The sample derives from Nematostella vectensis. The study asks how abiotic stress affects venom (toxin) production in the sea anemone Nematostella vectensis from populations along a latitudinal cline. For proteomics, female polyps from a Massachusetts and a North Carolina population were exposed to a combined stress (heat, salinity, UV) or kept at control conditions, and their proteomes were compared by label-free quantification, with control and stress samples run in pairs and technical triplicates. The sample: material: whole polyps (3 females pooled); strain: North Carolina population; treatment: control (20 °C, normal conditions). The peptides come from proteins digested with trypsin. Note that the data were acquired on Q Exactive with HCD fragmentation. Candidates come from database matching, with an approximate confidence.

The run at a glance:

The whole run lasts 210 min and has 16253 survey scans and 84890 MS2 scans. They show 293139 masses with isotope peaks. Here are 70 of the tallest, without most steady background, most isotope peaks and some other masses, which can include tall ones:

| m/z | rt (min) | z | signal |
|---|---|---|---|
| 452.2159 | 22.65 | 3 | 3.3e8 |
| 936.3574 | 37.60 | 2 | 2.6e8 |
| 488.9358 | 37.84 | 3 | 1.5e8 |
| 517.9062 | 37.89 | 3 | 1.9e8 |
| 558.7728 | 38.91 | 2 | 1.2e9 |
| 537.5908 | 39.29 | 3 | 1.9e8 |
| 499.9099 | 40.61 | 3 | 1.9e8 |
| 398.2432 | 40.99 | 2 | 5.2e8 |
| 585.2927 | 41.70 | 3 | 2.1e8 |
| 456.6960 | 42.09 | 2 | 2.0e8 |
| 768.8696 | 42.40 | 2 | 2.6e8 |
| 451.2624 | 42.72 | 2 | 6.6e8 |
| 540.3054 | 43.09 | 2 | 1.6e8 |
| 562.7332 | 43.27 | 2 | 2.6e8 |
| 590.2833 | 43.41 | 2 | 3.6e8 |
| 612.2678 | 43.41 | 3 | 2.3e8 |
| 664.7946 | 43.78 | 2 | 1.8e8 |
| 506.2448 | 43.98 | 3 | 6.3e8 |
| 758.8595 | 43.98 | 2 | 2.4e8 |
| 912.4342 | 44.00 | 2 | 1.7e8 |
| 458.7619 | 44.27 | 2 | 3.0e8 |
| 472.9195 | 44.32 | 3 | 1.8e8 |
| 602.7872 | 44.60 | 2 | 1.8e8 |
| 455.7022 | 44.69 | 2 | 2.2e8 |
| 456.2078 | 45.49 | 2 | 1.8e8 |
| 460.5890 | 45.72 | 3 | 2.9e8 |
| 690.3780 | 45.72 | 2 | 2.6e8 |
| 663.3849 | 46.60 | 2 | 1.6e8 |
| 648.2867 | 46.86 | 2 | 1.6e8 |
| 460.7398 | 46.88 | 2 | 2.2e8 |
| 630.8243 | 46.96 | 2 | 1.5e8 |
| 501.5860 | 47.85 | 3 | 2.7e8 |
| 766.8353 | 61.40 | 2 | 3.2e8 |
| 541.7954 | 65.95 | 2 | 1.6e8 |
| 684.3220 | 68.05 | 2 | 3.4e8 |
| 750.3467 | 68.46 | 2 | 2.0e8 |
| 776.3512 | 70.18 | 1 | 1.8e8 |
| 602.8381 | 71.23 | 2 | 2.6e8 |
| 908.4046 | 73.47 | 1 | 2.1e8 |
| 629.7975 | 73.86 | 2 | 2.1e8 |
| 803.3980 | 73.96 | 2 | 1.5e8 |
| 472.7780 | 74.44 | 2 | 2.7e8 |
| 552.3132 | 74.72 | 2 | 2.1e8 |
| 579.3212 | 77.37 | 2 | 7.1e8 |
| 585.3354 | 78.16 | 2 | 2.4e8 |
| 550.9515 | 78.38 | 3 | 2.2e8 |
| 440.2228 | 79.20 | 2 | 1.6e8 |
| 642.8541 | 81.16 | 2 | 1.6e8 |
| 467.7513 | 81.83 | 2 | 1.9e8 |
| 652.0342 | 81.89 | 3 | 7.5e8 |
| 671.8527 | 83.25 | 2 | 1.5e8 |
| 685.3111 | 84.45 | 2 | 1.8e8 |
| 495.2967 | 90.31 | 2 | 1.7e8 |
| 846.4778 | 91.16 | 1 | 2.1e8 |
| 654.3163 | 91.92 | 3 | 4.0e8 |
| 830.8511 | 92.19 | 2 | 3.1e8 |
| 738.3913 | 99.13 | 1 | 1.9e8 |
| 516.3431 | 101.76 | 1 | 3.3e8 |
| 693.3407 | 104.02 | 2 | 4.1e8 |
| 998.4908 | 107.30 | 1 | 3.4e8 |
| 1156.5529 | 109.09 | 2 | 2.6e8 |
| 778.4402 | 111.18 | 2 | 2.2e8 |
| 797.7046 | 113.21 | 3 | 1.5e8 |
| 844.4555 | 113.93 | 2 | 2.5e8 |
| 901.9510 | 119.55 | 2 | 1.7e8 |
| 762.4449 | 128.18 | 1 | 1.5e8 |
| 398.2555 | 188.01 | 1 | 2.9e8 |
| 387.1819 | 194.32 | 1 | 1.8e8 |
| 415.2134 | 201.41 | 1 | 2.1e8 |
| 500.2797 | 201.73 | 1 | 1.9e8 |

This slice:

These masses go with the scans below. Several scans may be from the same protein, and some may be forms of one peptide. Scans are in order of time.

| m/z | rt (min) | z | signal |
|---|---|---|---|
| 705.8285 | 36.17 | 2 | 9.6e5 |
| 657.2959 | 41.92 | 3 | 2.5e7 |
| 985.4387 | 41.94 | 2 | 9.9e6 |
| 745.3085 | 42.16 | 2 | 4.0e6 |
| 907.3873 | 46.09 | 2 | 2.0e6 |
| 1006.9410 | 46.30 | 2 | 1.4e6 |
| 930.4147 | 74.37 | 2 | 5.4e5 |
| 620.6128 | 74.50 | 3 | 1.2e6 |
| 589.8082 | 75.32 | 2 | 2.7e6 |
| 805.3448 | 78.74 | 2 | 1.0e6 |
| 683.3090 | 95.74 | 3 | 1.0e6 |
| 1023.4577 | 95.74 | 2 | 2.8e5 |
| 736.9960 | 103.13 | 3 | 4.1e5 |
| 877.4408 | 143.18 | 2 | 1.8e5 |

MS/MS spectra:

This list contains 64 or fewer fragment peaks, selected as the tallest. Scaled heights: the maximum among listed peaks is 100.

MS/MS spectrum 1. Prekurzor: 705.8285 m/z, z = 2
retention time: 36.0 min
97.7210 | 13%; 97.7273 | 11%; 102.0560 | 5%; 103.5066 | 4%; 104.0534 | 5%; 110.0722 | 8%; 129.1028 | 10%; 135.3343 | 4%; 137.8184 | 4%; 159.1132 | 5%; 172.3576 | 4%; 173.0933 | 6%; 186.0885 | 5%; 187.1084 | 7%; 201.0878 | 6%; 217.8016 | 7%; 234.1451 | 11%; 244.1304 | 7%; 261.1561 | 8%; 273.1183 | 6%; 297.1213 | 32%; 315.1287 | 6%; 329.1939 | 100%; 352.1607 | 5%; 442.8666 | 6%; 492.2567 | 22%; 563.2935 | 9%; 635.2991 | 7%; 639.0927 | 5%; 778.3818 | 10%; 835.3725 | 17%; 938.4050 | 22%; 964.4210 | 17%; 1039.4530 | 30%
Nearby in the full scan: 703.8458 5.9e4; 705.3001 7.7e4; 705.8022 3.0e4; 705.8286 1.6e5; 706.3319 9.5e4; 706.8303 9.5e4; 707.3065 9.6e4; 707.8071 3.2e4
Peptide: VSGQTC[Carbamidomethyl]SQAYPGR
Reliability: 0.99
Explained peaks:
97.7210 | 13% unassigned; 97.7273 | 11% unassigned; 102.0560 | 5% unassigned; 103.5066 | 4% unassigned; 104.0534 | 5% unassigned; 110.0722 | 8% unassigned; 129.1028 | 10% unassigned; 135.3343 | 4% unassigned; 137.8184 | 4% unassigned; 159.1132 | 5% a2; 172.3576 | 4% unassigned; 173.0933 | 6% unassigned; 186.0885 | 5% internal GQ; 187.1084 | 7% b2; 201.0878 | 6% unassigned; 217.8016 | 7% unassigned; 234.1451 | 11% unassigned; 244.1304 | 7% b3; 261.1561 | 8% unassigned; 273.1183 | 6% internal SGQ; 297.1213 | 32% unassigned; 315.1287 | 6% unassigned; 329.1939 | 100% y3; 352.1607 | 5% unassigned; 442.8666 | 6% unassigned; 492.2567 | 22% y4; 563.2935 | 9% y5; 635.2991 | 7% unassigned; 639.0927 | 5% unassigned; 778.3818 | 10% y7; 835.3725 | 17% unassigned; 938.4050 | 22% y8; 964.4210 | 17% unassigned; 1039.4530 | 30% y9

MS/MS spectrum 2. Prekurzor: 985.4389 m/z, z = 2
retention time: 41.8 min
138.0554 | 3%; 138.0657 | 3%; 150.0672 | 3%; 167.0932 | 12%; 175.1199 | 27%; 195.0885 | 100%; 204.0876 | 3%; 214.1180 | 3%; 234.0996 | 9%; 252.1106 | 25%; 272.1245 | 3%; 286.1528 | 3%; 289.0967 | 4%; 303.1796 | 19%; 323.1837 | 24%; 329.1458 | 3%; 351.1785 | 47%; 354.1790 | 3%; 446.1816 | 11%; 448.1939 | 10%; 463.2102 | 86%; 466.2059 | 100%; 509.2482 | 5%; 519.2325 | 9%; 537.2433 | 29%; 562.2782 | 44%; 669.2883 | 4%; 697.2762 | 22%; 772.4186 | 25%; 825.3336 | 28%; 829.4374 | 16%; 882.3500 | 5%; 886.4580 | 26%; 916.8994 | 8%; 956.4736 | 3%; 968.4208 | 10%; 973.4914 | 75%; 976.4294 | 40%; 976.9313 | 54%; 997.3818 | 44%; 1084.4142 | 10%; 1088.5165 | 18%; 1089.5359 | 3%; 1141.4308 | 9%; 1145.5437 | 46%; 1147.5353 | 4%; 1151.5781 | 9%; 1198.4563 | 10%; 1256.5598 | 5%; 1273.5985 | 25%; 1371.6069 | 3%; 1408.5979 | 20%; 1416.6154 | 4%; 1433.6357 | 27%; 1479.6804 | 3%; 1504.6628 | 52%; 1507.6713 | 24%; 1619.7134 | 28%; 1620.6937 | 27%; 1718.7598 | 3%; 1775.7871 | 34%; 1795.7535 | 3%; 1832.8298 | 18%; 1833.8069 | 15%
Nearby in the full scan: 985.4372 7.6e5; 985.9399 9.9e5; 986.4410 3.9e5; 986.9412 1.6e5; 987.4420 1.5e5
Peptide: HGGVDAC[Carbamidomethyl]QGDSGGPIVC[Carbamidomethyl]QR
Reliability: 0.99
Explained peaks:
138.0554 | 3% unassigned; 138.0657 | 3% unassigned; 150.0672 | 3% unassigned; 167.0932 | 12% a2; 175.1199 | 27% y1; 195.0885 | 100% b2; 204.0876 | 3% unassigned; 214.1180 | 3% internal GGV; 234.0996 | 9% b3-H2O; 252.1106 | 25% b3; 272.1245 | 3% internal GVD; 286.1528 | 3% y2-NH3; 289.0967 | 4% internal C[Carbamidomethyl]Q; 303.1796 | 19% y2; 323.1837 | 24% a4; 329.1458 | 3% internal GGVD; 351.1785 | 47% b4; 354.1790 | 3% unassigned; 446.1816 | 11% y3-NH3; 448.1939 | 10% b5-H2O; 463.2102 | 86% y3; 466.2059 | 100% b5; 509.2482 | 5% a6; 519.2325 | 9% b6-H2O; 537.2433 | 29% b6; 562.2782 | 44% y4; 669.2883 | 4% unassigned; 697.2762 | 22% b7; 772.4186 | 25% y6; 825.3336 | 28% b8; 829.4374 | 16% y7; 882.3500 | 5% b9; 886.4580 | 26% y8; 916.8994 | 8% y18++; 956.4736 | 3% y9-NH3; 968.4208 | 10% unassigned; 973.4914 | 75% y9; 976.4294 | 40% precursor-H2O++; 976.9313 | 54% precursor-NH3++; 997.3818 | 44% b10; 1084.4142 | 10% b11; 1088.5165 | 18% y10; 1089.5359 | 3% unassigned; 1141.4308 | 9% b12; 1145.5437 | 46% y11; 1147.5353 | 4% unassigned; 1151.5781 | 9% unassigned; 1198.4563 | 10% b13; 1256.5598 | 5% y12-NH3; 1273.5985 | 25% y12; 1371.6069 | 3% unassigned; 1408.5979 | 20% b15; 1416.6154 | 4% y13-NH3; 1433.6357 | 27% y13; 1479.6804 | 3% unassigned; 1504.6628 | 52% y14; 1507.6713 | 24% b16; 1619.7134 | 28% y15; 1620.6937 | 27% unassigned; 1718.7598 | 3% y16; 1775.7871 | 34% y17; 1795.7535 | 3% b18; 1832.8298 | 18% unassigned; 1833.8069 | 15% unassigned

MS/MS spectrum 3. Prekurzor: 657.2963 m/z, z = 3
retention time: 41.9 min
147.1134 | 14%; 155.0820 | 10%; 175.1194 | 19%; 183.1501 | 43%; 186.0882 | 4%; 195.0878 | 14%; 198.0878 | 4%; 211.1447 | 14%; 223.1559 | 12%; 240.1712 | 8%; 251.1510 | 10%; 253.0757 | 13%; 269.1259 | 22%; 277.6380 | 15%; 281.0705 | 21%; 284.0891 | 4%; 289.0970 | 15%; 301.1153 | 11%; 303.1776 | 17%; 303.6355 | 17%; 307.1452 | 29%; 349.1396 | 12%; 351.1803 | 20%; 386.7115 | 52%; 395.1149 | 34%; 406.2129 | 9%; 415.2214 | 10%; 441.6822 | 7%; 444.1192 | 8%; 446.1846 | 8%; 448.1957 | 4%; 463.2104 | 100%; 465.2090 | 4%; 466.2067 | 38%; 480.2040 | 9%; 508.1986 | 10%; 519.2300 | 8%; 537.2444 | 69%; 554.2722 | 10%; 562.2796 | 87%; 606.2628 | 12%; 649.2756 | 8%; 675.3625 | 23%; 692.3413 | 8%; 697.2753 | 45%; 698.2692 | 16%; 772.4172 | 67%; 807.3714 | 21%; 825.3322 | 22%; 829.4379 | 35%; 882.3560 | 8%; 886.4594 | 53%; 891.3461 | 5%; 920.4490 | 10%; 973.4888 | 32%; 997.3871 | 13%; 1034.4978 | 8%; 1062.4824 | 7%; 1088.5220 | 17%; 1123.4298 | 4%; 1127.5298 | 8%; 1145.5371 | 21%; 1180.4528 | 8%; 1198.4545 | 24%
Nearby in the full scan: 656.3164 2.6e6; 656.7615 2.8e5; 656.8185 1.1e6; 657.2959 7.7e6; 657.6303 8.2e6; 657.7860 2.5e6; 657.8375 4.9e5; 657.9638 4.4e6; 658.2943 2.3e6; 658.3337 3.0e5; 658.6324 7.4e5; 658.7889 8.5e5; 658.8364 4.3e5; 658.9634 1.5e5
Same neutral mass as scan 2, at another charge and at about the same time. Recurring here: scan 2's y3, y4, y6, y7, y8, y9, y10 and y11.
Peptide: HGGVDAC[Carbamidomethyl]QGDSGGPIVC[Carbamidomethyl]QR
Reliability: 0.99
Explained peaks:
147.1134 | 14% unassigned; 155.0820 | 10% internal GP; 175.1194 | 19% y1; 183.1501 | 43% internal PI-CO; 186.0882 | 4% internal QG; 195.0878 | 14% b2; 198.0878 | 4% unassigned; 211.1447 | 14% internal PI; 223.1559 | 12% unassigned; 240.1712 | 8% unassigned; 251.1510 | 10% unassigned; 253.0757 | 13% unassigned; 269.1259 | 22% b6++; 277.6380 | 15% unassigned; 281.0705 | 21% unassigned; 284.0891 | 4% unassigned; 289.0970 | 15% internal C[Carbamidomethyl]Q; 301.1153 | 11% internal QGD; 303.1776 | 17% y2; 303.6355 | 17% unassigned; 307.1452 | 29% unassigned; 349.1396 | 12% b7++; 351.1803 | 20% b4; 386.7115 | 52% y6++; 395.1149 | 34% unassigned; 406.2129 | 9% unassigned; 415.2214 | 10% y7++; 441.6822 | 7% b9++; 444.1192 | 8% unassigned; 446.1846 | 8% y3-NH3; 448.1957 | 4% b5-H2O; 463.2104 | 100% y3; 465.2090 | 4% unassigned; 466.2067 | 38% b5; 480.2040 | 9% unassigned; 508.1986 | 10% unassigned; 519.2300 | 8% b6-H2O; 537.2444 | 69% b6; 554.2722 | 10% unassigned; 562.2796 | 87% y4; 606.2628 | 12% unassigned; 649.2756 | 8% unassigned; 675.3625 | 23% y5; 692.3413 | 8% unassigned; 697.2753 | 45% b7; 698.2692 | 16% unassigned; 772.4172 | 67% y6; 807.3714 | 21% unassigned; 825.3322 | 22% b8; 829.4379 | 35% y7; 882.3560 | 8% b9; 886.4594 | 53% y8; 891.3461 | 5% unassigned; 920.4490 | 10% unassigned; 973.4888 | 32% y9; 997.3871 | 13% b10; 1034.4978 | 8% unassigned; 1062.4824 | 7% unassigned; 1088.5220 | 17% y10; 1123.4298 | 4% b12-H2O; 1127.5298 | 8% y11-H2O; 1145.5371 | 21% y11; 1180.4528 | 8% b13-H2O; 1198.4545 | 24% b13

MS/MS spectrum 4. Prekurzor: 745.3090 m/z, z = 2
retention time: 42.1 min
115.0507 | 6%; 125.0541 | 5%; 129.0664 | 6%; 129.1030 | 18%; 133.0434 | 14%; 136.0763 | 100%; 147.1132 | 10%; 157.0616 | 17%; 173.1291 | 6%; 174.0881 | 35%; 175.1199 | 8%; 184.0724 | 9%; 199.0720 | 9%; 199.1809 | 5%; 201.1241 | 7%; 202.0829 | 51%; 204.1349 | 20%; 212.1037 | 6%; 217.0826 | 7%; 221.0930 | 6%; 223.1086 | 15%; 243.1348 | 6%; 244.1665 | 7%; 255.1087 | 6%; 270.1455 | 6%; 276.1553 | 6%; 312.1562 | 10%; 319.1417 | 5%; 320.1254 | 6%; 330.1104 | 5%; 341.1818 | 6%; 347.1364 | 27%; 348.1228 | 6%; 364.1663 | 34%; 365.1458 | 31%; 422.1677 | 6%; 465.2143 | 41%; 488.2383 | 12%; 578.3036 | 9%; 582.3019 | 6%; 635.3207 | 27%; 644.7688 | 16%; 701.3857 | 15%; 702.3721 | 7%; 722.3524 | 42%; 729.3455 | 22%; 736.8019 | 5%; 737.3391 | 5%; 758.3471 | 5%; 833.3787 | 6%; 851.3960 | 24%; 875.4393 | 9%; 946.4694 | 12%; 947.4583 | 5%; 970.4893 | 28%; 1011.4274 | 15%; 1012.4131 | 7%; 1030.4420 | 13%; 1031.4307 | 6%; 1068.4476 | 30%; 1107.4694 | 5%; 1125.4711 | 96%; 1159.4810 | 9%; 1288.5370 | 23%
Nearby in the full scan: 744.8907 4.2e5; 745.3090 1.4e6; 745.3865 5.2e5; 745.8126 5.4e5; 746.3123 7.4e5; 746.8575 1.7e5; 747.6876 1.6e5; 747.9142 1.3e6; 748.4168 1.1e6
Peptide: NSYGGC[Carbamidomethyl]ESGLTC[Carbamidomethyl]GK
Reliability: 0.99
Explained peaks:
115.0507 | 6% internal GG; 125.0541 | 5% unassigned; 129.0664 | 6% unassigned; 129.1030 | 18% y1-H2O; 133.0434 | 14% Imm-C(cam); 136.0763 | 100% Imm-Y; 147.1132 | 10% y1; 157.0616 | 17% unassigned; 173.1291 | 6% unassigned; 174.0881 | 35% a2; 175.1199 | 8% unassigned; 184.0724 | 9% b2-H2O; 199.0720 | 9% internal ES-H2O; 199.1809 | 5% unassigned; 201.1241 | 7% unassigned; 202.0829 | 51% b2; 204.1349 | 20% y2; 212.1037 | 6% unassigned; 217.0826 | 7% internal ES; 221.0930 | 6% internal YG; 223.1086 | 15% unassigned; 243.1348 | 6% unassigned; 244.1665 | 7% unassigned; 255.1087 | 6% unassigned; 270.1455 | 6% unassigned; 276.1553 | 6% unassigned; 312.1562 | 10% unassigned; 319.1417 | 5% unassigned; 320.1254 | 6% unassigned; 330.1104 | 5% unassigned; 341.1818 | 6% unassigned; 347.1364 | 27% b3-H2O; 348.1228 | 6% b3-NH3; 364.1663 | 34% y3; 365.1458 | 31% b3; 422.1677 | 6% b4; 465.2143 | 41% y4; 488.2383 | 12% unassigned; 578.3036 | 9% y5; 582.3019 | 6% unassigned; 635.3207 | 27% y6; 644.7688 | 16% y12++; 701.3857 | 15% unassigned; 702.3721 | 7% unassigned; 722.3524 | 42% y7; 729.3455 | 22% unassigned; 736.8019 | 5% precursor-NH3++; 737.3391 | 5% unassigned; 758.3471 | 5% unassigned; 833.3787 | 6% y8-H2O; 851.3960 | 24% y8; 875.4393 | 9% unassigned; 946.4694 | 12% unassigned; 947.4583 | 5% unassigned; 970.4893 | 28% unassigned; 1011.4274 | 15% y9; 1012.4131 | 7% unassigned; 1030.4420 | 13% unassigned; 1031.4307 | 6% unassigned; 1068.4476 | 30% y10; 1107.4694 | 5% y11-H2O; 1125.4711 | 96% y11; 1159.4810 | 9% unassigned; 1288.5370 | 23% y12

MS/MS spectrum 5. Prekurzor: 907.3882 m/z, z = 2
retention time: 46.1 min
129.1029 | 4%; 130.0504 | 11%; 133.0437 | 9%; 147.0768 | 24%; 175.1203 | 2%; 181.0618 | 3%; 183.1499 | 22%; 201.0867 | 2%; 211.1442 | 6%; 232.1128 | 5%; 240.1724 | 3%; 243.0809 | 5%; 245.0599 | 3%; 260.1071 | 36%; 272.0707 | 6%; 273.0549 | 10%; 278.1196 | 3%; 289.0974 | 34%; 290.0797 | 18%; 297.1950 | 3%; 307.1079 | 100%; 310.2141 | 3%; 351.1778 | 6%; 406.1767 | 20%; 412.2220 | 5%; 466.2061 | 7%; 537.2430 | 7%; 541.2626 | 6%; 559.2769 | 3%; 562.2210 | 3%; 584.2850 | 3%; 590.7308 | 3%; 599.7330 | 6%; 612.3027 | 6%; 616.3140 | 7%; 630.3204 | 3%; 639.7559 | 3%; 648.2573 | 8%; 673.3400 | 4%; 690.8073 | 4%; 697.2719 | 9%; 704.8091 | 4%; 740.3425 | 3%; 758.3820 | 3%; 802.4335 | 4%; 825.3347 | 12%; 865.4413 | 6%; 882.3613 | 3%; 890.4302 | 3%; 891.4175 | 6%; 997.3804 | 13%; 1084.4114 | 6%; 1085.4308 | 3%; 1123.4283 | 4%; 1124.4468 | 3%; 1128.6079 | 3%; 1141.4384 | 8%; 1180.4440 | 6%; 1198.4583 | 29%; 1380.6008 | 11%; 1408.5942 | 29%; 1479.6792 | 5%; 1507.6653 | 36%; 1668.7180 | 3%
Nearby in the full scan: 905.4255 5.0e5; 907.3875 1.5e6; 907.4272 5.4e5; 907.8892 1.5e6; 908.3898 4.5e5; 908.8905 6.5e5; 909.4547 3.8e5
Relative to scan 2, this peptide measures about 156.10 Da lighter. Shared peaks include scan 2's b8, b9, b10, b11, b12, b13, b15 and b16. Shifted by that mass: that scan's y2 to 147.0768 (y1 here), y3 to 307.1079 (y2 here), y4 to 406.1767 (y3 here), y6 to 616.3140 (y5 here), y7 to 673.3400 (y6 here).
Peptide: HGGVDAC[Carbamidomethyl]QGDSGGPIVC[Carbamidomethyl]Q
Reliability: 0.99
Explained peaks:
129.1029 | 4% unassigned; 130.0504 | 11% y1-NH3; 133.0437 | 9% Imm-C(cam); 147.0768 | 24% y1; 175.1203 | 2% unassigned; 181.0618 | 3% unassigned; 183.1499 | 22% internal PI-CO; 201.0867 | 2% unassigned; 211.1442 | 6% internal PI; 232.1128 | 5% internal VC[Carbamidomethyl]-CO; 240.1724 | 3% unassigned; 243.0809 | 5% unassigned; 245.0599 | 3% unassigned; 260.1071 | 36% internal VC[Carbamidomethyl]; 272.0707 | 6% unassigned; 273.0549 | 10% unassigned; 278.1196 | 3% unassigned; 289.0974 | 34% y2-H2O; 290.0797 | 18% y2-NH3; 297.1950 | 3% unassigned; 307.1079 | 100% y2; 310.2141 | 3% internal PIV; 351.1778 | 6% b4; 406.1767 | 20% y3; 412.2220 | 5% unassigned; 466.2061 | 7% b5; 537.2430 | 7% b6; 541.2626 | 6% unassigned; 559.2769 | 3% unassigned; 562.2210 | 3% b12-H2O++; 584.2850 | 3% unassigned; 590.7308 | 3% b13-H2O++; 599.7330 | 6% b13++; 612.3027 | 6% unassigned; 616.3140 | 7% y5; 630.3204 | 3% unassigned; 639.7559 | 3% unassigned; 648.2573 | 8% b14++; 673.3400 | 4% y6; 690.8073 | 4% unassigned; 697.2719 | 9% b7; 704.8091 | 4% unassigned; 740.3425 | 3% unassigned; 758.3820 | 3% unassigned; 802.4335 | 4% unassigned; 825.3347 | 12% b8; 865.4413 | 6% unassigned; 882.3613 | 3% b9; 890.4302 | 3% unassigned; 891.4175 | 6% unassigned; 997.3804 | 13% b10; 1084.4114 | 6% b11; 1085.4308 | 3% unassigned; 1123.4283 | 4% b12-H2O; 1124.4468 | 3% unassigned; 1128.6079 | 3% unassigned; 1141.4384 | 8% b12; 1180.4440 | 6% b13-H2O; 1198.4583 | 29% b13; 1380.6008 | 11% a15; 1408.5942 | 29% b15; 1479.6792 | 5% unassigned; 1507.6653 | 36% b16; 1668.7180 | 3% unassigned

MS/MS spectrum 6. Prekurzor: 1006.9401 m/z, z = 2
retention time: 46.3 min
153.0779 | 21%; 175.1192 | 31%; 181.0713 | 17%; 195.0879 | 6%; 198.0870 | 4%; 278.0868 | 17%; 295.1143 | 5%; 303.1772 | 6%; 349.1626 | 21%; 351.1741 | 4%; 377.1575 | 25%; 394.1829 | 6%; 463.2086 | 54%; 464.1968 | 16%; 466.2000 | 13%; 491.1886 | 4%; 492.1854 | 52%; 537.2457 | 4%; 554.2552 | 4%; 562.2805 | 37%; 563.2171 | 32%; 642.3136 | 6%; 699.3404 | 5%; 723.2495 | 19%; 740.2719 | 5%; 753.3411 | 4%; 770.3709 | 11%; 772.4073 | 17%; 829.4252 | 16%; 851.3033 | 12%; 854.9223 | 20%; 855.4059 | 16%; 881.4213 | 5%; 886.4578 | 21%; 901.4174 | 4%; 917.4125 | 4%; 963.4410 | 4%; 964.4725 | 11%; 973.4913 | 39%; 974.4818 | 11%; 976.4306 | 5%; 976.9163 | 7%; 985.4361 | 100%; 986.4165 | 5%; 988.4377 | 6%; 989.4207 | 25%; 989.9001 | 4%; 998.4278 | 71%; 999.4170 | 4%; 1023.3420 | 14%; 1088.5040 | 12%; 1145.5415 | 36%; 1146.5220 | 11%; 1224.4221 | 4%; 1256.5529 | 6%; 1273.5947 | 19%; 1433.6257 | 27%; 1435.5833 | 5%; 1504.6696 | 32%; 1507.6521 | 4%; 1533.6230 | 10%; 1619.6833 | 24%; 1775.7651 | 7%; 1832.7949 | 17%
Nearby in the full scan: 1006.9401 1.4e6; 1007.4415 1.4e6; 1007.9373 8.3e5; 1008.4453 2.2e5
Relative to scan 3, this peptide measures about 43.00 Da heavier. The peaks in common include scan 3's y3, y4, y6, y7, y8, y9, y10 and y11. Moved by the same mass: that scan's b4 to 394.1829, b7 to 740.2719.
Peptide: [Carbamyl]-HGGVDAC[Carbamidomethyl]QGDSGGPIVC[Carbamidomethyl]QR
Reliability: 0.90
Explained peaks:
153.0779 | 21% a1; 175.1192 | 31% y1; 181.0713 | 17% b1; 195.0879 | 6% unassigned; 198.0870 | 4% unassigned; 278.0868 | 17% unassigned; 295.1143 | 5% b3; 303.1772 | 6% y2; 349.1626 | 21% unassigned; 351.1741 | 4% unassigned; 377.1575 | 25% unassigned; 394.1829 | 6% b4; 463.2086 | 54% y3; 464.1968 | 16% unassigned; 466.2000 | 13% unassigned; 491.1886 | 4% unassigned; 492.1854 | 52% unassigned; 537.2457 | 4% unassigned; 554.2552 | 4% unassigned; 562.2805 | 37% y4; 563.2171 | 32% unassigned; 642.3136 | 6% unassigned; 699.3404 | 5% unassigned; 723.2495 | 19% unassigned; 740.2719 | 5% b7; 753.3411 | 4% unassigned; 770.3709 | 11% unassigned; 772.4073 | 17% y6; 829.4252 | 16% y7; 851.3033 | 12% b8-NH3; 854.9223 | 20% unassigned; 855.4059 | 16% unassigned; 881.4213 | 5% unassigned; 886.4578 | 21% y8; 901.4174 | 4% unassigned; 917.4125 | 4% unassigned; 963.4410 | 4% unassigned; 964.4725 | 11% unassigned; 973.4913 | 39% y9; 974.4818 | 11% unassigned; 976.4306 | 5% unassigned; 976.9163 | 7% unassigned; 985.4361 | 100% unassigned; 986.4165 | 5% unassigned; 988.4377 | 6% unassigned; 989.4207 | 25% unassigned; 989.9001 | 4% unassigned; 998.4278 | 71% precursor-NH3++; 999.4170 | 4% unassigned; 1023.3420 | 14% b10-NH3; 1088.5040 | 12% y10; 1145.5415 | 36% y11; 1146.5220 | 11% unassigned; 1224.4221 | 4% b13-NH3; 1256.5529 | 6% y12-NH3; 1273.5947 | 19% y12; 1433.6257 | 27% y13; 1435.5833 | 5% unassigned; 1504.6696 | 32% y14; 1507.6521 | 4% unassigned; 1533.6230 | 10% b16-NH3; 1619.6833 | 24% y15; 1775.7651 | 7% y17; 1832.7949 | 17% y18

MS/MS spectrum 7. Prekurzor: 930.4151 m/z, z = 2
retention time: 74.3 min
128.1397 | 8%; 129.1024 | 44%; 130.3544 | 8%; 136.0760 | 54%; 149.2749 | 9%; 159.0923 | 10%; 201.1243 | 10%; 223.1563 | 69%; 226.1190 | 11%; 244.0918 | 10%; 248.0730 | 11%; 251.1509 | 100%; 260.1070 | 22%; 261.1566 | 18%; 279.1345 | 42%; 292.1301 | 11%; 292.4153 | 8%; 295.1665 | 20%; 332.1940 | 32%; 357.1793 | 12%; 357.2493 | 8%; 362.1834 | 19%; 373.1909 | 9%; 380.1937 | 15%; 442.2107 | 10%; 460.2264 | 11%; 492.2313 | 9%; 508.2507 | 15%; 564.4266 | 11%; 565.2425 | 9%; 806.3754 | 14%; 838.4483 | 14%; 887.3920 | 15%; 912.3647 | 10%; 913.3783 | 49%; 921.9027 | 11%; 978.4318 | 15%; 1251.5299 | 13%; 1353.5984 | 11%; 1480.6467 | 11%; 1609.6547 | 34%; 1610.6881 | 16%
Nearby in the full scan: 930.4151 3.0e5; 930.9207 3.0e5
Peptide: HLEGATSWGDGC[Carbamidomethyl]AWANK
Reliability: 0.90
Explained peaks:
128.1397 | 8% unassigned; 129.1024 | 44% y1-H2O; 130.3544 | 8% unassigned; 136.0760 | 54% unassigned; 149.2749 | 9% unassigned; 159.0923 | 10% Imm-W; 201.1243 | 10% unassigned; 223.1563 | 69% a2; 226.1190 | 11% unassigned; 244.0918 | 10% unassigned; 248.0730 | 11% unassigned; 251.1509 | 100% b2; 260.1070 | 22% unassigned; 261.1566 | 18% y2; 279.1345 | 42% unassigned; 292.1301 | 11% unassigned; 292.4153 | 8% unassigned; 295.1665 | 20% unassigned; 332.1940 | 32% y3; 357.1793 | 12% unassigned; 357.2493 | 8% unassigned; 362.1834 | 19% b3-H2O; 373.1909 | 9% unassigned; 380.1937 | 15% b3; 442.2107 | 10% unassigned; 460.2264 | 11% unassigned; 492.2313 | 9% unassigned; 508.2507 | 15% b5; 564.4266 | 11% unassigned; 565.2425 | 9% unassigned; 806.3754 | 14% y7; 838.4483 | 14% unassigned; 887.3920 | 15% unassigned; 912.3647 | 10% unassigned; 913.3783 | 49% unassigned; 921.9027 | 11% precursor-NH3++; 978.4318 | 15% unassigned; 1251.5299 | 13% y11; 1353.5984 | 11% unassigned; 1480.6467 | 11% y14; 1609.6547 | 34% y15; 1610.6881 | 16% unassigned

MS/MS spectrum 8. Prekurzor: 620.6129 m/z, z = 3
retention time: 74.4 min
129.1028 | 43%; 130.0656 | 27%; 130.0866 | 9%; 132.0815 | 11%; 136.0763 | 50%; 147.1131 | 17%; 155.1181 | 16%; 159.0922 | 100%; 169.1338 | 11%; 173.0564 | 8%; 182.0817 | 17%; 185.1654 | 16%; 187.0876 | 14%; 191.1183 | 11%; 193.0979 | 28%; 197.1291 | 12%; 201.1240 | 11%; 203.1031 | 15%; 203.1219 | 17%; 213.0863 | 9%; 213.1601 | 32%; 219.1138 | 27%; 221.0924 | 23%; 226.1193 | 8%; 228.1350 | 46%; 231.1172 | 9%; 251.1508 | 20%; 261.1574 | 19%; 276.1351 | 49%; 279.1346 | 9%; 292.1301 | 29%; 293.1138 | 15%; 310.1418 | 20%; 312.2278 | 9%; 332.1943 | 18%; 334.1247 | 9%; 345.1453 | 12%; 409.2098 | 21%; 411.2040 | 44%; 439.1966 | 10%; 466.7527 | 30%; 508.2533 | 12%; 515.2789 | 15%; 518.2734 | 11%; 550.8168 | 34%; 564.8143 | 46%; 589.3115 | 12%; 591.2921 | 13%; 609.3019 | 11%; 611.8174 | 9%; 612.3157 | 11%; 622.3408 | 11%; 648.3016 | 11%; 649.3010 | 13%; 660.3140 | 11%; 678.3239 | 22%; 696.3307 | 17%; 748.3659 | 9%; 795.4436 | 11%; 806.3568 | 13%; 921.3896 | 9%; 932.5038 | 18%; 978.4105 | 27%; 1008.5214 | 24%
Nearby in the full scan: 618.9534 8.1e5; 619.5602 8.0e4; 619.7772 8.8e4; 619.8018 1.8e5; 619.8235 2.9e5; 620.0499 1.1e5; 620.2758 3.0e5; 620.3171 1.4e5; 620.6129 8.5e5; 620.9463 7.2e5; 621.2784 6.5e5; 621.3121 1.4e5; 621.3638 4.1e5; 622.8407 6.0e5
Same neutral mass as scan 7, in a different charge state and at about the same time. The peaks in common include scan 7's b2, b5, y2, y3 and y7.
Peptide: HLEGATSWGDGC[Carbamidomethyl]AWANK
Reliability: 0.99
Explained peaks:
129.1028 | 43% y1-H2O; 130.0656 | 27% unassigned; 130.0866 | 9% y1-NH3; 132.0815 | 11% unassigned; 136.0763 | 50% unassigned; 147.1131 | 17% y1; 155.1181 | 16% unassigned; 159.0922 | 100% Imm-W; 169.1338 | 11% unassigned; 173.0564 | 8% unassigned; 182.0817 | 17% unassigned; 185.1654 | 16% unassigned; 187.0876 | 14% unassigned; 191.1183 | 11% unassigned; 193.0979 | 28% unassigned; 197.1291 | 12% unassigned; 201.1240 | 11% unassigned; 203.1031 | 15% unassigned; 203.1219 | 17% unassigned; 213.0863 | 9% unassigned; 213.1601 | 32% unassigned; 219.1138 | 27% b4++; 221.0924 | 23% unassigned; 226.1193 | 8% unassigned; 228.1350 | 46% unassigned; 231.1172 | 9% unassigned; 251.1508 | 20% b2; 261.1574 | 19% y2; 276.1351 | 49% unassigned; 279.1346 | 9% unassigned; 292.1301 | 29% unassigned; 293.1138 | 15% unassigned; 310.1418 | 20% unassigned; 312.2278 | 9% unassigned; 332.1943 | 18% y3; 334.1247 | 9% unassigned; 345.1453 | 12% unassigned; 409.2098 | 21% unassigned; 411.2040 | 44% unassigned; 439.1966 | 10% unassigned; 466.7527 | 30% unassigned; 508.2533 | 12% b5; 515.2789 | 15% unassigned; 518.2734 | 11% y4; 550.8168 | 34% unassigned; 564.8143 | 46% unassigned; 589.3115 | 12% y5; 591.2921 | 13% b6-H2O; 609.3019 | 11% b6; 611.8174 | 9% unassigned; 612.3157 | 11% unassigned; 622.3408 | 11% unassigned; 648.3016 | 11% unassigned; 649.3010 | 13% unassigned; 660.3140 | 11% unassigned; 678.3239 | 22% b7-H2O; 696.3307 | 17% b7; 748.3659 | 9% unassigned; 795.4436 | 11% unassigned; 806.3568 | 13% y7; 921.3896 | 9% y8; 932.5038 | 18% unassigned; 978.4105 | 27% y9; 1008.5214 | 24% unassigned

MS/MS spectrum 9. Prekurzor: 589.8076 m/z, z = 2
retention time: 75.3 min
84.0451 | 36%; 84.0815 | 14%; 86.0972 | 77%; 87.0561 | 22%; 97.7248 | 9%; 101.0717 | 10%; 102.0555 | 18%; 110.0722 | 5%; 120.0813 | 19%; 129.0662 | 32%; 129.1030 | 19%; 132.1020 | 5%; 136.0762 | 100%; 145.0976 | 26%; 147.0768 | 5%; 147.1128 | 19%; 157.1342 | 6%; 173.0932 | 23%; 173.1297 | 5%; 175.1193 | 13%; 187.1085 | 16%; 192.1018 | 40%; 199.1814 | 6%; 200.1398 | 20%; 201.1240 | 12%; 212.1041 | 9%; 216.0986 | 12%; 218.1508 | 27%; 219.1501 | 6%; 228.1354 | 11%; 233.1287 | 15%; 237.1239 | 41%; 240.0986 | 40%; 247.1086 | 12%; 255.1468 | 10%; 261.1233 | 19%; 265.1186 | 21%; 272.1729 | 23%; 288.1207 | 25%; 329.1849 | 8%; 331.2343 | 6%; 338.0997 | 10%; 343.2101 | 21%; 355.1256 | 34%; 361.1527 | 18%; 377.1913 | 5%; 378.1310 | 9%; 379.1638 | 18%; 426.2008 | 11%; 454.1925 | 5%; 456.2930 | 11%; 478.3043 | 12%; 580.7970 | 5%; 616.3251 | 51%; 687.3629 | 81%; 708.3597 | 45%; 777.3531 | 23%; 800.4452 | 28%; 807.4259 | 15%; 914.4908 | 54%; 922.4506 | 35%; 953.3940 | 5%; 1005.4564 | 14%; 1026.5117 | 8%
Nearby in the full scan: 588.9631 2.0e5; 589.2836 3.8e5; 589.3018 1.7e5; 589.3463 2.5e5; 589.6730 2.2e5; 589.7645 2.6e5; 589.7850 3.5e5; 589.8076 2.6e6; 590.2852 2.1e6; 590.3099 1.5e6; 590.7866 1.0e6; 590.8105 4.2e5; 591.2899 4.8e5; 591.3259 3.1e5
Peptide: YTNLAC[Carbamidomethyl]LAPR
Reliability: 0.99
Explained peaks:
84.0451 | 36% unassigned; 84.0815 | 14% unassigned; 86.0972 | 77% Imm-L/I; 87.0561 | 22% Imm-N; 97.7248 | 9% unassigned; 101.0717 | 10% unassigned; 102.0555 | 18% unassigned; 110.0722 | 5% unassigned; 120.0813 | 19% unassigned; 129.0662 | 32% unassigned; 129.1030 | 19% unassigned; 132.1020 | 5% unassigned; 136.0762 | 100% Imm-Y; 145.0976 | 26% unassigned; 147.0768 | 5% unassigned; 147.1128 | 19% unassigned; 157.1342 | 6% unassigned; 173.0932 | 23% unassigned; 173.1297 | 5% unassigned; 175.1193 | 13% y1; 187.1085 | 16% unassigned; 192.1018 | 40% unassigned; 199.1814 | 6% unassigned; 200.1398 | 20% internal NL-CO; 201.1240 | 12% unassigned; 212.1041 | 9% unassigned; 216.0986 | 12% internal TN; 218.1508 | 27% unassigned; 219.1501 | 6% unassigned; 228.1354 | 11% internal NL; 233.1287 | 15% unassigned; 237.1239 | 41% a2; 240.0986 | 40% unassigned; 247.1086 | 12% b2-H2O; 255.1468 | 10% y2-NH3; 261.1233 | 19% unassigned; 265.1186 | 21% b2; 272.1729 | 23% y2; 288.1207 | 25% unassigned; 329.1849 | 8% internal TNL; 331.2343 | 6% unassigned; 338.0997 | 10% unassigned; 343.2101 | 21% y3; 355.1256 | 34% unassigned; 361.1527 | 18% b3-H2O; 377.1913 | 5% unassigned; 378.1310 | 9% unassigned; 379.1638 | 18% b3; 426.2008 | 11% unassigned; 454.1925 | 5% unassigned; 456.2930 | 11% y4; 478.3043 | 12% unassigned; 580.7970 | 5% precursor-H2O++; 616.3251 | 51% y5; 687.3629 | 81% y6; 708.3597 | 45% unassigned; 777.3531 | 23% unassigned; 800.4452 | 28% y7; 807.4259 | 15% unassigned; 914.4908 | 54% y8; 922.4506 | 35% unassigned; 953.3940 | 5% unassigned; 1005.4564 | 14% unassigned; 1026.5117 | 8% unassigned
Probably mixed in: EQDVDDFIAK (2+), giving 147.1128 y1; 218.1508 y2; 331.2343 y3; 478.3043 y4; 708.3597 y6; 807.4259 y7; 922.4506 y8

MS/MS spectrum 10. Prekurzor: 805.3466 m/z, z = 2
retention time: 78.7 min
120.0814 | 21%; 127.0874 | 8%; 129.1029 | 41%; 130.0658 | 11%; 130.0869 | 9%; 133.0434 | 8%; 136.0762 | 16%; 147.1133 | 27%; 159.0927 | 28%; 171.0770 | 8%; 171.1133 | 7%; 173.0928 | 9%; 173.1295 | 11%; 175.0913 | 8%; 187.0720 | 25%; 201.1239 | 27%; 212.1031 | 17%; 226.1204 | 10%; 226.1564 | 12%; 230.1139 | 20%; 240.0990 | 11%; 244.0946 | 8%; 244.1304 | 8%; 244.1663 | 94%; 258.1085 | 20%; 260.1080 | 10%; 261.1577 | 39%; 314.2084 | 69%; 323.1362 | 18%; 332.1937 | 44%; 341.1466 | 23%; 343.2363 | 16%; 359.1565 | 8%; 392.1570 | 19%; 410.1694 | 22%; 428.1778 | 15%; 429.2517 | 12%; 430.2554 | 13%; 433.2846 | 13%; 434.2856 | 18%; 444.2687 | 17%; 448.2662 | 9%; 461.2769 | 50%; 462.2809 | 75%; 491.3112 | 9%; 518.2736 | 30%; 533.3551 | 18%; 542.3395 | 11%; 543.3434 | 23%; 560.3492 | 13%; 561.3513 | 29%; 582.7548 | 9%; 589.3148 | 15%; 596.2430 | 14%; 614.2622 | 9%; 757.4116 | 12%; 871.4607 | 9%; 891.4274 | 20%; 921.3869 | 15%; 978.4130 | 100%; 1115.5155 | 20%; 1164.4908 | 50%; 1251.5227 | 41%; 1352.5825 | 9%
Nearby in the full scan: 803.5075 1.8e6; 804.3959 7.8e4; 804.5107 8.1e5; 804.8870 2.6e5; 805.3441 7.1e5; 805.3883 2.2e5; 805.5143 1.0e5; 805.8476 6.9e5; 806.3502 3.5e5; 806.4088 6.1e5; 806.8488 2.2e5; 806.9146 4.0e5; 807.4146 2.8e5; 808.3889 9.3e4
Against scan 7, this peptide measures about 250.14 Da lighter. The peaks in common include that scan's y2, y3 and y11. Shifted by that mass: scan 7's b5 to 258.1085 (b3 here).
Peptide: EGATSWGDGC[Carbamidomethyl]AWANK
Reliability: 0.99
Explained peaks:
120.0814 | 21% unassigned; 127.0874 | 8% unassigned; 129.1029 | 41% y1-H2O; 130.0658 | 11% unassigned; 130.0869 | 9% y1-NH3; 133.0434 | 8% Imm-C(cam); 136.0762 | 16% unassigned; 147.1133 | 27% y1; 159.0927 | 28% Imm-W; 171.0770 | 8% unassigned; 171.1133 | 7% unassigned; 173.0928 | 9% unassigned; 173.1295 | 11% unassigned; 175.0913 | 8% unassigned; 187.0720 | 25% b2; 201.1239 | 27% unassigned; 212.1031 | 17% unassigned; 226.1204 | 10% unassigned; 226.1564 | 12% unassigned; 230.1139 | 20% a3; 240.0990 | 11% b3-H2O; 244.0946 | 8% unassigned; 244.1304 | 8% y2-NH3; 244.1663 | 94% unassigned; 258.1085 | 20% b3; 260.1080 | 10% unassigned; 261.1577 | 39% y2; 314.2084 | 69% unassigned; 323.1362 | 18% unassigned; 332.1937 | 44% y3; 341.1466 | 23% b4-H2O; 343.2363 | 16% unassigned; 359.1565 | 8% b4; 392.1570 | 19% unassigned; 410.1694 | 22% unassigned; 428.1778 | 15% b5-H2O; 429.2517 | 12% unassigned; 430.2554 | 13% unassigned; 433.2846 | 13% unassigned; 434.2856 | 18% unassigned; 444.2687 | 17% unassigned; 448.2662 | 9% unassigned; 461.2769 | 50% unassigned; 462.2809 | 75% unassigned; 491.3112 | 9% unassigned; 518.2736 | 30% y4; 533.3551 | 18% unassigned; 542.3395 | 11% unassigned; 543.3434 | 23% unassigned; 560.3492 | 13% unassigned; 561.3513 | 29% unassigned; 582.7548 | 9% y10++; 589.3148 | 15% y5; 596.2430 | 14% unassigned; 614.2622 | 9% b6-H2O; 757.4116 | 12% unassigned; 871.4607 | 9% unassigned; 891.4274 | 20% unassigned; 921.3869 | 15% y8; 978.4130 | 100% y9; 1115.5155 | 20% unassigned; 1164.4908 | 50% y10; 1251.5227 | 41% y11; 1352.5825 | 9% y12

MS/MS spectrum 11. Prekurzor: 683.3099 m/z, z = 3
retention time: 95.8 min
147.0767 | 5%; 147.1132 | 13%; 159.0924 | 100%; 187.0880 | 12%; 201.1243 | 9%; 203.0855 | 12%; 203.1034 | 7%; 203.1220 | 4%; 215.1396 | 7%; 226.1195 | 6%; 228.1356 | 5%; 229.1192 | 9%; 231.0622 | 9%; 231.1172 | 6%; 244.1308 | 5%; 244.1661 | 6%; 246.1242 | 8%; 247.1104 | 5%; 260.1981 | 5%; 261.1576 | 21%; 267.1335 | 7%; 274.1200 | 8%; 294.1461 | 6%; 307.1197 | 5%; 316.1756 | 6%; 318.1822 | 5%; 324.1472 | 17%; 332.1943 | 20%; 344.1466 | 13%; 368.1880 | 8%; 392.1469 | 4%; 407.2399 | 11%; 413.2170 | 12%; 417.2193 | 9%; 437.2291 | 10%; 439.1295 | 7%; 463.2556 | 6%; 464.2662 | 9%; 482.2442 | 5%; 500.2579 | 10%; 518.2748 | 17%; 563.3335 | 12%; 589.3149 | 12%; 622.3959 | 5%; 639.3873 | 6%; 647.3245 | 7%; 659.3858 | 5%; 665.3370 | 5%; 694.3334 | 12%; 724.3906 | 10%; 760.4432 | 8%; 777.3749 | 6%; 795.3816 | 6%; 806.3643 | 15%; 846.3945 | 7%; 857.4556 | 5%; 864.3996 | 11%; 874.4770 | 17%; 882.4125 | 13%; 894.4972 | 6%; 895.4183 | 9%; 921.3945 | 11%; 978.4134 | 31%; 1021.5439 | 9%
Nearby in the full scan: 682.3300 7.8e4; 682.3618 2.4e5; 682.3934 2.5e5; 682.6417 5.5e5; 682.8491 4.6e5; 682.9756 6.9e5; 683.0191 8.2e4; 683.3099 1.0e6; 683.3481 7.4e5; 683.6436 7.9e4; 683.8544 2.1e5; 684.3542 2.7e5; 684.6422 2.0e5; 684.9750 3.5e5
Peptide: WHLEGATSWGDGC[Carbamidomethyl]AWANK isolated at M+2
Reliability: 0.99
Explained peaks:
147.0767 | 5% unassigned; 147.1132 | 13% y1; 159.0924 | 100% Imm-W; 187.0880 | 12% unassigned; 201.1243 | 9% unassigned; 203.0855 | 12% unassigned; 203.1034 | 7% unassigned; 203.1220 | 4% unassigned; 215.1396 | 7% unassigned; 226.1195 | 6% unassigned; 228.1356 | 5% unassigned; 229.1192 | 9% unassigned; 231.0622 | 9% unassigned; 231.1172 | 6% unassigned; 244.1308 | 5% y2-NH3; 244.1661 | 6% unassigned; 246.1242 | 8% internal SW-CO; 247.1104 | 5% unassigned; 260.1981 | 5% unassigned; 261.1576 | 21% y2; 267.1335 | 7% unassigned; 274.1200 | 8% internal SW; 294.1461 | 6% unassigned; 307.1197 | 5% unassigned; 316.1756 | 6% unassigned; 318.1822 | 5% unassigned; 324.1472 | 17% b2; 332.1943 | 20% y3; 344.1466 | 13% unassigned; 368.1880 | 8% unassigned; 392.1469 | 4% unassigned; 407.2399 | 11% unassigned; 413.2170 | 12% unassigned; 417.2193 | 9% unassigned; 437.2291 | 10% b3; 439.1295 | 7% unassigned; 463.2556 | 6% unassigned; 464.2662 | 9% unassigned; 482.2442 | 5% unassigned; 500.2579 | 10% unassigned; 518.2748 | 17% y4; 563.3335 | 12% unassigned; 589.3149 | 12% y5; 622.3959 | 5% unassigned; 639.3873 | 6% unassigned; 647.3245 | 7% unassigned; 659.3858 | 5% unassigned; 665.3370 | 5% unassigned; 694.3334 | 12% b6; 724.3906 | 10% unassigned; 760.4432 | 8% unassigned; 777.3749 | 6% b7-H2O; 795.3816 | 6% b7; 806.3643 | 15% y7; 846.3945 | 7% unassigned; 857.4556 | 5% unassigned; 864.3996 | 11% b8-H2O; 874.4770 | 17% unassigned; 882.4125 | 13% b8; 894.4972 | 6% unassigned; 895.4183 | 9% unassigned; 921.3945 | 11% y8; 978.4134 | 31% y9; 1021.5439 | 9% unassigned

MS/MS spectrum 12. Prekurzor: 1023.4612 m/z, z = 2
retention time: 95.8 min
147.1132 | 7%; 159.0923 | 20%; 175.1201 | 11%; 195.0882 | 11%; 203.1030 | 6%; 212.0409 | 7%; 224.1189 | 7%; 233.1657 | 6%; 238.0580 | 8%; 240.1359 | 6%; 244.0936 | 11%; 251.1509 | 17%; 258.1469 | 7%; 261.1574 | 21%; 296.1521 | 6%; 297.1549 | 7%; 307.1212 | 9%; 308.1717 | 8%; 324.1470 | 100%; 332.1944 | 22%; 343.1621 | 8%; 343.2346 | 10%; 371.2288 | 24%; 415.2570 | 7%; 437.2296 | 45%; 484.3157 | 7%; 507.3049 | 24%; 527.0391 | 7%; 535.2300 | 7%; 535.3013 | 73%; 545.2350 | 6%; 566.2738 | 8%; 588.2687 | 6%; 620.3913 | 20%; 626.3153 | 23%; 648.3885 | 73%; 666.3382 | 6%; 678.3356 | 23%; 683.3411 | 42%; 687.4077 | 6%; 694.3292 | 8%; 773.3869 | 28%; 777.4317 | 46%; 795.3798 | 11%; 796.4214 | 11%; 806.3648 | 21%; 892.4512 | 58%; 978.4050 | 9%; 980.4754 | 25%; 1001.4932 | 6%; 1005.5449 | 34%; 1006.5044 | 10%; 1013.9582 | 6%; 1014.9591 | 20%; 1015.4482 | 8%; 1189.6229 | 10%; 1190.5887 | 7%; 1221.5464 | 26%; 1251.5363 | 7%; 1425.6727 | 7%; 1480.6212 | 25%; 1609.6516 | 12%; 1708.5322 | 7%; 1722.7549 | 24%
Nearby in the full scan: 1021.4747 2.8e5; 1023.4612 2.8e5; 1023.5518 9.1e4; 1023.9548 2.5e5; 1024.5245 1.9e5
Relative to scan 8, the neutral mass is about 186.09 Da heavier. Shared peaks include that scan's y1, y2, y3, y7 and y9. Shifted by that mass: that scan's b5 to 694.3292 (b6 here), b6 to 795.3798 (b7 here).
Peptide: WHLEGATSWGDGC[Carbamidomethyl]AWANK
Reliability: 0.99
Explained peaks:
147.1132 | 7% y1; 159.0923 | 20% Imm-W; 175.1201 | 11% unassigned; 195.0882 | 11% unassigned; 203.1030 | 6% unassigned; 212.0409 | 7% unassigned; 224.1189 | 7% unassigned; 233.1657 | 6% unassigned; 238.0580 | 8% unassigned; 240.1359 | 6% unassigned; 244.0936 | 11% unassigned; 251.1509 | 17% unassigned; 258.1469 | 7% unassigned; 261.1574 | 21% y2; 296.1521 | 6% a2; 297.1549 | 7% unassigned; 307.1212 | 9% unassigned; 308.1717 | 8% unassigned; 324.1470 | 100% b2; 332.1944 | 22% y3; 343.1621 | 8% unassigned; 343.2346 | 10% unassigned; 371.2288 | 24% unassigned; 415.2570 | 7% unassigned; 437.2296 | 45% b3; 484.3157 | 7% unassigned; 507.3049 | 24% unassigned; 527.0391 | 7% unassigned; 535.2300 | 7% unassigned; 535.3013 | 73% unassigned; 545.2350 | 6% unassigned; 566.2738 | 8% b4; 588.2687 | 6% unassigned; 620.3913 | 20% unassigned; 626.3153 | 23% unassigned; 648.3885 | 73% unassigned; 666.3382 | 6% a6; 678.3356 | 23% unassigned; 683.3411 | 42% unassigned; 687.4077 | 6% unassigned; 694.3292 | 8% b6; 773.3869 | 28% unassigned; 777.4317 | 46% unassigned; 795.3798 | 11% b7; 796.4214 | 11% unassigned; 806.3648 | 21% y7; 892.4512 | 58% unassigned; 978.4050 | 9% y9; 980.4754 | 25% unassigned; 1001.4932 | 6% unassigned; 1005.5449 | 34% unassigned; 1006.5044 | 10% unassigned; 1013.9582 | 6% unassigned; 1014.9591 | 20% unassigned; 1015.4482 | 8% unassigned; 1189.6229 | 10% unassigned; 1190.5887 | 7% unassigned; 1221.5464 | 26% unassigned; 1251.5363 | 7% y11; 1425.6727 | 7% unassigned; 1480.6212 | 25% y14; 1609.6516 | 12% y15; 1708.5322 | 7% unassigned; 1722.7549 | 24% y16

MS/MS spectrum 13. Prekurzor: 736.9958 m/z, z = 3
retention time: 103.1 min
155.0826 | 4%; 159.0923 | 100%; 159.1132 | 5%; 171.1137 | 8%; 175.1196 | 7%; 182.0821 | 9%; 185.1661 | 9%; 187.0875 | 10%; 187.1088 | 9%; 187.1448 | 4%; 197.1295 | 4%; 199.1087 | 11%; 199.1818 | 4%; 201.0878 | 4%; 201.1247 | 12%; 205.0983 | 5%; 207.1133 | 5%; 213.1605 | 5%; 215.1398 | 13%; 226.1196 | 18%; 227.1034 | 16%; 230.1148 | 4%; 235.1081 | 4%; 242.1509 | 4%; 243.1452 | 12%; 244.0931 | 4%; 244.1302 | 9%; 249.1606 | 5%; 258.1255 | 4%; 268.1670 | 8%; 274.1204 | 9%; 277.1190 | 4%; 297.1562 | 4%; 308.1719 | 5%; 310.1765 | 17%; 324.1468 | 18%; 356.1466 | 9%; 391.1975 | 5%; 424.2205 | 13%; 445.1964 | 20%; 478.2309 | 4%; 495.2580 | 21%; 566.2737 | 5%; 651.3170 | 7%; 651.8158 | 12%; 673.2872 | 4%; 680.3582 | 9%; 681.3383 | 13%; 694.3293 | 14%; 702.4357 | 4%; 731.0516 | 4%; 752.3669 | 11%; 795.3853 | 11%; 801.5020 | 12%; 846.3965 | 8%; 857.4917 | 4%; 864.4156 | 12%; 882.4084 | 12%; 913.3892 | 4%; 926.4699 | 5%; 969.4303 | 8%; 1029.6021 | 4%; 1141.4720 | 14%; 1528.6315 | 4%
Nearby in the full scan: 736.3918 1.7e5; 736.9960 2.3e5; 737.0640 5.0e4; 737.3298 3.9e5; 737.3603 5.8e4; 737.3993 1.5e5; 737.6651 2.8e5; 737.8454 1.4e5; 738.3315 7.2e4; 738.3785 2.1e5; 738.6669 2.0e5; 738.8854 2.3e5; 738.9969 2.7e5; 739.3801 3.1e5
Relative to scan 12, this peptide measures about 163.06 Da heavier. The peaks in common include that scan's b2, b4, b6 and b7. Moved by the same mass: scan 12's y1 to 310.1765 (y2 here), y2 to 424.2205 (y3 here), y3 to 495.2580 (y4 here), y7 to 969.4303 (y8 here), y9 to 1141.4720 (y10 here).
Peptide: WHLEGATSWGDGC[Carbamidomethyl]AWANKY
Reliability: 0.99
Explained peaks:
155.0826 | 4% unassigned; 159.0923 | 100% Imm-W; 159.1132 | 5% unassigned; 171.1137 | 8% unassigned; 175.1196 | 7% unassigned; 182.0821 | 9% y1; 185.1661 | 9% unassigned; 187.0875 | 10% unassigned; 187.1088 | 9% unassigned; 187.1448 | 4% unassigned; 197.1295 | 4% unassigned; 199.1087 | 11% unassigned; 199.1818 | 4% unassigned; 201.0878 | 4% unassigned; 201.1247 | 12% unassigned; 205.0983 | 5% unassigned; 207.1133 | 5% unassigned; 213.1605 | 5% unassigned; 215.1398 | 13% unassigned; 226.1196 | 18% unassigned; 227.1034 | 16% unassigned; 230.1148 | 4% internal GAT; 235.1081 | 4% unassigned; 242.1509 | 4% unassigned; 243.1452 | 12% internal NK; 244.0931 | 4% unassigned; 244.1302 | 9% unassigned; 249.1606 | 5% unassigned; 258.1255 | 4% internal AW; 268.1670 | 8% unassigned; 274.1204 | 9% internal SW; 277.1190 | 4% unassigned; 297.1562 | 4% unassigned; 308.1719 | 5% unassigned; 310.1765 | 17% y2; 324.1468 | 18% b2; 356.1466 | 9% unassigned; 391.1975 | 5% unassigned; 424.2205 | 13% y3; 445.1964 | 20% unassigned; 478.2309 | 4% y4-NH3; 495.2580 | 21% y4; 566.2737 | 5% b4; 651.3170 | 7% unassigned; 651.8158 | 12% unassigned; 673.2872 | 4% unassigned; 680.3582 | 9% unassigned; 681.3383 | 13% y5; 694.3293 | 14% b6; 702.4357 | 4% unassigned; 731.0516 | 4% unassigned; 752.3669 | 11% y6; 795.3853 | 11% b7; 801.5020 | 12% unassigned; 846.3965 | 8% unassigned; 857.4917 | 4% unassigned; 864.4156 | 12% unassigned; 882.4084 | 12% b8; 913.3892 | 4% unassigned; 926.4699 | 5% unassigned; 969.4303 | 8% y8; 1029.6021 | 4% unassigned; 1141.4720 | 14% y10; 1528.6315 | 4% b14

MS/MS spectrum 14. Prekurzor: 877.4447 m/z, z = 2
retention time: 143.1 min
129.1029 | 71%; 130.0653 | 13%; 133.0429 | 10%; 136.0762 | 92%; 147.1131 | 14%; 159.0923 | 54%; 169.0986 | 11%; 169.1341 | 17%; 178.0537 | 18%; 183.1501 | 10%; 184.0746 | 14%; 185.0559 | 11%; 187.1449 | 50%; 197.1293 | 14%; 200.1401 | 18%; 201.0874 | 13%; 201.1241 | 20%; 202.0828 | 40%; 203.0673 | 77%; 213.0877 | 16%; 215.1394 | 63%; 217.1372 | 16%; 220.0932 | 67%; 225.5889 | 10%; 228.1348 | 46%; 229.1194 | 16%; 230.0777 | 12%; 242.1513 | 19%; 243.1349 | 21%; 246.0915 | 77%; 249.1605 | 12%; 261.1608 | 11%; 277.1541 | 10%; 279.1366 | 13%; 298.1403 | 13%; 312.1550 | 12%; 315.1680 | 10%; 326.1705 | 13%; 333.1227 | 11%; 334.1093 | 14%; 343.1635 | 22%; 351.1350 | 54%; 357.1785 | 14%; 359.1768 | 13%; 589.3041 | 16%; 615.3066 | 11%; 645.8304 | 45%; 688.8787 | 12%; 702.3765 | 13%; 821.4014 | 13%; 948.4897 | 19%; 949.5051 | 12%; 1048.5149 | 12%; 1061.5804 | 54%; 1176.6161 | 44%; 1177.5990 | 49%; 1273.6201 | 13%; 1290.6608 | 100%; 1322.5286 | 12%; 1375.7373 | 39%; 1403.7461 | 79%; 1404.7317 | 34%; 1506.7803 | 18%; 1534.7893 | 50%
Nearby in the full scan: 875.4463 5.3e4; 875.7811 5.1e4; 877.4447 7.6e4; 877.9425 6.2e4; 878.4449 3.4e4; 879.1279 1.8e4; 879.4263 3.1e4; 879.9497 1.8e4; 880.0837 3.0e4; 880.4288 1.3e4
Peptide: ITYLRDWLDNIMNS
Reliability: 0.90
Explained peaks:
129.1029 | 71% unassigned; 130.0653 | 13% unassigned; 133.0429 | 10% unassigned; 136.0762 | 92% Imm-Y; 147.1131 | 14% unassigned; 159.0923 | 54% Imm-W; 169.0986 | 11% unassigned; 169.1341 | 17% unassigned; 178.0537 | 18% unassigned; 183.1501 | 10% unassigned; 184.0746 | 14% unassigned; 185.0559 | 11% unassigned; 187.1449 | 50% a2; 197.1293 | 14% b2-H2O; 200.1401 | 18% internal NI-CO; 201.0874 | 13% unassigned; 201.1241 | 20% internal LD-CO; 202.0828 | 40% y2-H2O; 203.0673 | 77% y2-NH3; 213.0877 | 16% unassigned; 215.1394 | 63% b2; 217.1372 | 16% unassigned; 220.0932 | 67% y2; 225.5889 | 10% unassigned; 228.1348 | 46% internal NI; 229.1194 | 16% internal LD; 230.0777 | 12% internal DN; 242.1513 | 19% unassigned; 243.1349 | 21% unassigned; 246.0915 | 77% internal MN; 249.1605 | 12% internal YL-CO; 261.1608 | 11% unassigned; 277.1541 | 10% internal YL; 279.1366 | 13% unassigned; 298.1403 | 13% unassigned; 312.1550 | 12% unassigned; 315.1680 | 10% unassigned; 326.1705 | 13% unassigned; 333.1227 | 11% y3-H2O; 334.1093 | 14% y3-NH3; 343.1635 | 22% internal LDN; 351.1350 | 54% y3; 357.1785 | 14% unassigned; 359.1768 | 13% internal NIM; 589.3041 | 16% unassigned; 615.3066 | 11% unassigned; 645.8304 | 45% b10++; 688.8787 | 12% unassigned; 702.3765 | 13% b11++; 821.4014 | 13% unassigned; 948.4897 | 19% b7; 949.5051 | 12% unassigned; 1048.5149 | 12% unassigned; 1061.5804 | 54% b8; 1176.6161 | 44% b9; 1177.5990 | 49% unassigned; 1273.6201 | 13% b10-NH3; 1290.6608 | 100% b10; 1322.5286 | 12% unassigned; 1375.7373 | 39% a11; 1403.7461 | 79% b11; 1404.7317 | 34% unassigned; 1506.7803 | 18% a12; 1534.7893 | 50% b12

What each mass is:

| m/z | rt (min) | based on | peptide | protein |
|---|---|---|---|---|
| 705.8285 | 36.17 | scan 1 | VSGQTC[Carbamidomethyl]SQAYPGR | Peptidase S1 domain-containing protein (A7SNJ9) |
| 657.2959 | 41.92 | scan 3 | HGGVDAC[Carbamidomethyl]QGDSGGPIVC[Carbamidomethyl]QR | Peptidase S1 domain-containing protein (A7SNJ9) |
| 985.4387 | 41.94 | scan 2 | HGGVDAC[Carbamidomethyl]QGDSGGPIVC[Carbamidomethyl]QR | Peptidase S1 domain-containing protein (A7SNJ9) |
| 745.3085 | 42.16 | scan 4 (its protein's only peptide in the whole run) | NSYGGC[Carbamidomethyl]ESGLTC[Carbamidomethyl]GK | Uncharacterized protein (A7SNH9) (rests on one peptide) |
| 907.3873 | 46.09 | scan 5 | HGGVDAC[Carbamidomethyl]QGDSGGPIVC[Carbamidomethyl]Q | Peptidase S1 domain-containing protein (A7SNJ9) |
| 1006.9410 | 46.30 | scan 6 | [Carbamyl]-HGGVDAC[Carbamidomethyl]QGDSGGPIVC[Carbamidomethyl]QR | Peptidase S1 domain-containing protein (A7SNJ9) |
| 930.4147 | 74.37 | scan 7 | HLEGATSWGDGC[Carbamidomethyl]AWANK | Peptidase S1 domain-containing protein (A7SNJ9) |
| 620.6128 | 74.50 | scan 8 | HLEGATSWGDGC[Carbamidomethyl]AWANK | Peptidase S1 domain-containing protein (A7SNJ9) |
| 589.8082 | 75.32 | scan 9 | YTNLAC[Carbamidomethyl]LAPR | Peptidase S1 domain-containing protein (A7SNJ9) |
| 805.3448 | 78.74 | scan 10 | EGATSWGDGC[Carbamidomethyl]AWANK | Peptidase S1 domain-containing protein (A7SNJ9) |
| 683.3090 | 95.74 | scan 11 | WHLEGATSWGDGC[Carbamidomethyl]AWANK isolated at M+2 | Peptidase S1 domain-containing protein (A7SNJ9) |
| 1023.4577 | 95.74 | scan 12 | WHLEGATSWGDGC[Carbamidomethyl]AWANK | Peptidase S1 domain-containing protein (A7SNJ9) |
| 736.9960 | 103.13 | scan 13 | WHLEGATSWGDGC[Carbamidomethyl]AWANKY | Peptidase S1 domain-containing protein (A7SNJ9) |
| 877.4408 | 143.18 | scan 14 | ITYLRDWLDNIMNS | Peptidase S1 domain-containing protein (A7SNJ9) |

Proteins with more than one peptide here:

- Scans 1, 2, 3, 5, 6, 7, 8, 9, 10, 11, 12, 13 and 14: 9 peptides of Peptidase S1 domain-containing protein (NEMVEDRAFT_v1g124911, A7SNJ9). These scans cover residues 108-117, 153-165, 177-195, 199-217 and 223-236 of its 237 residues.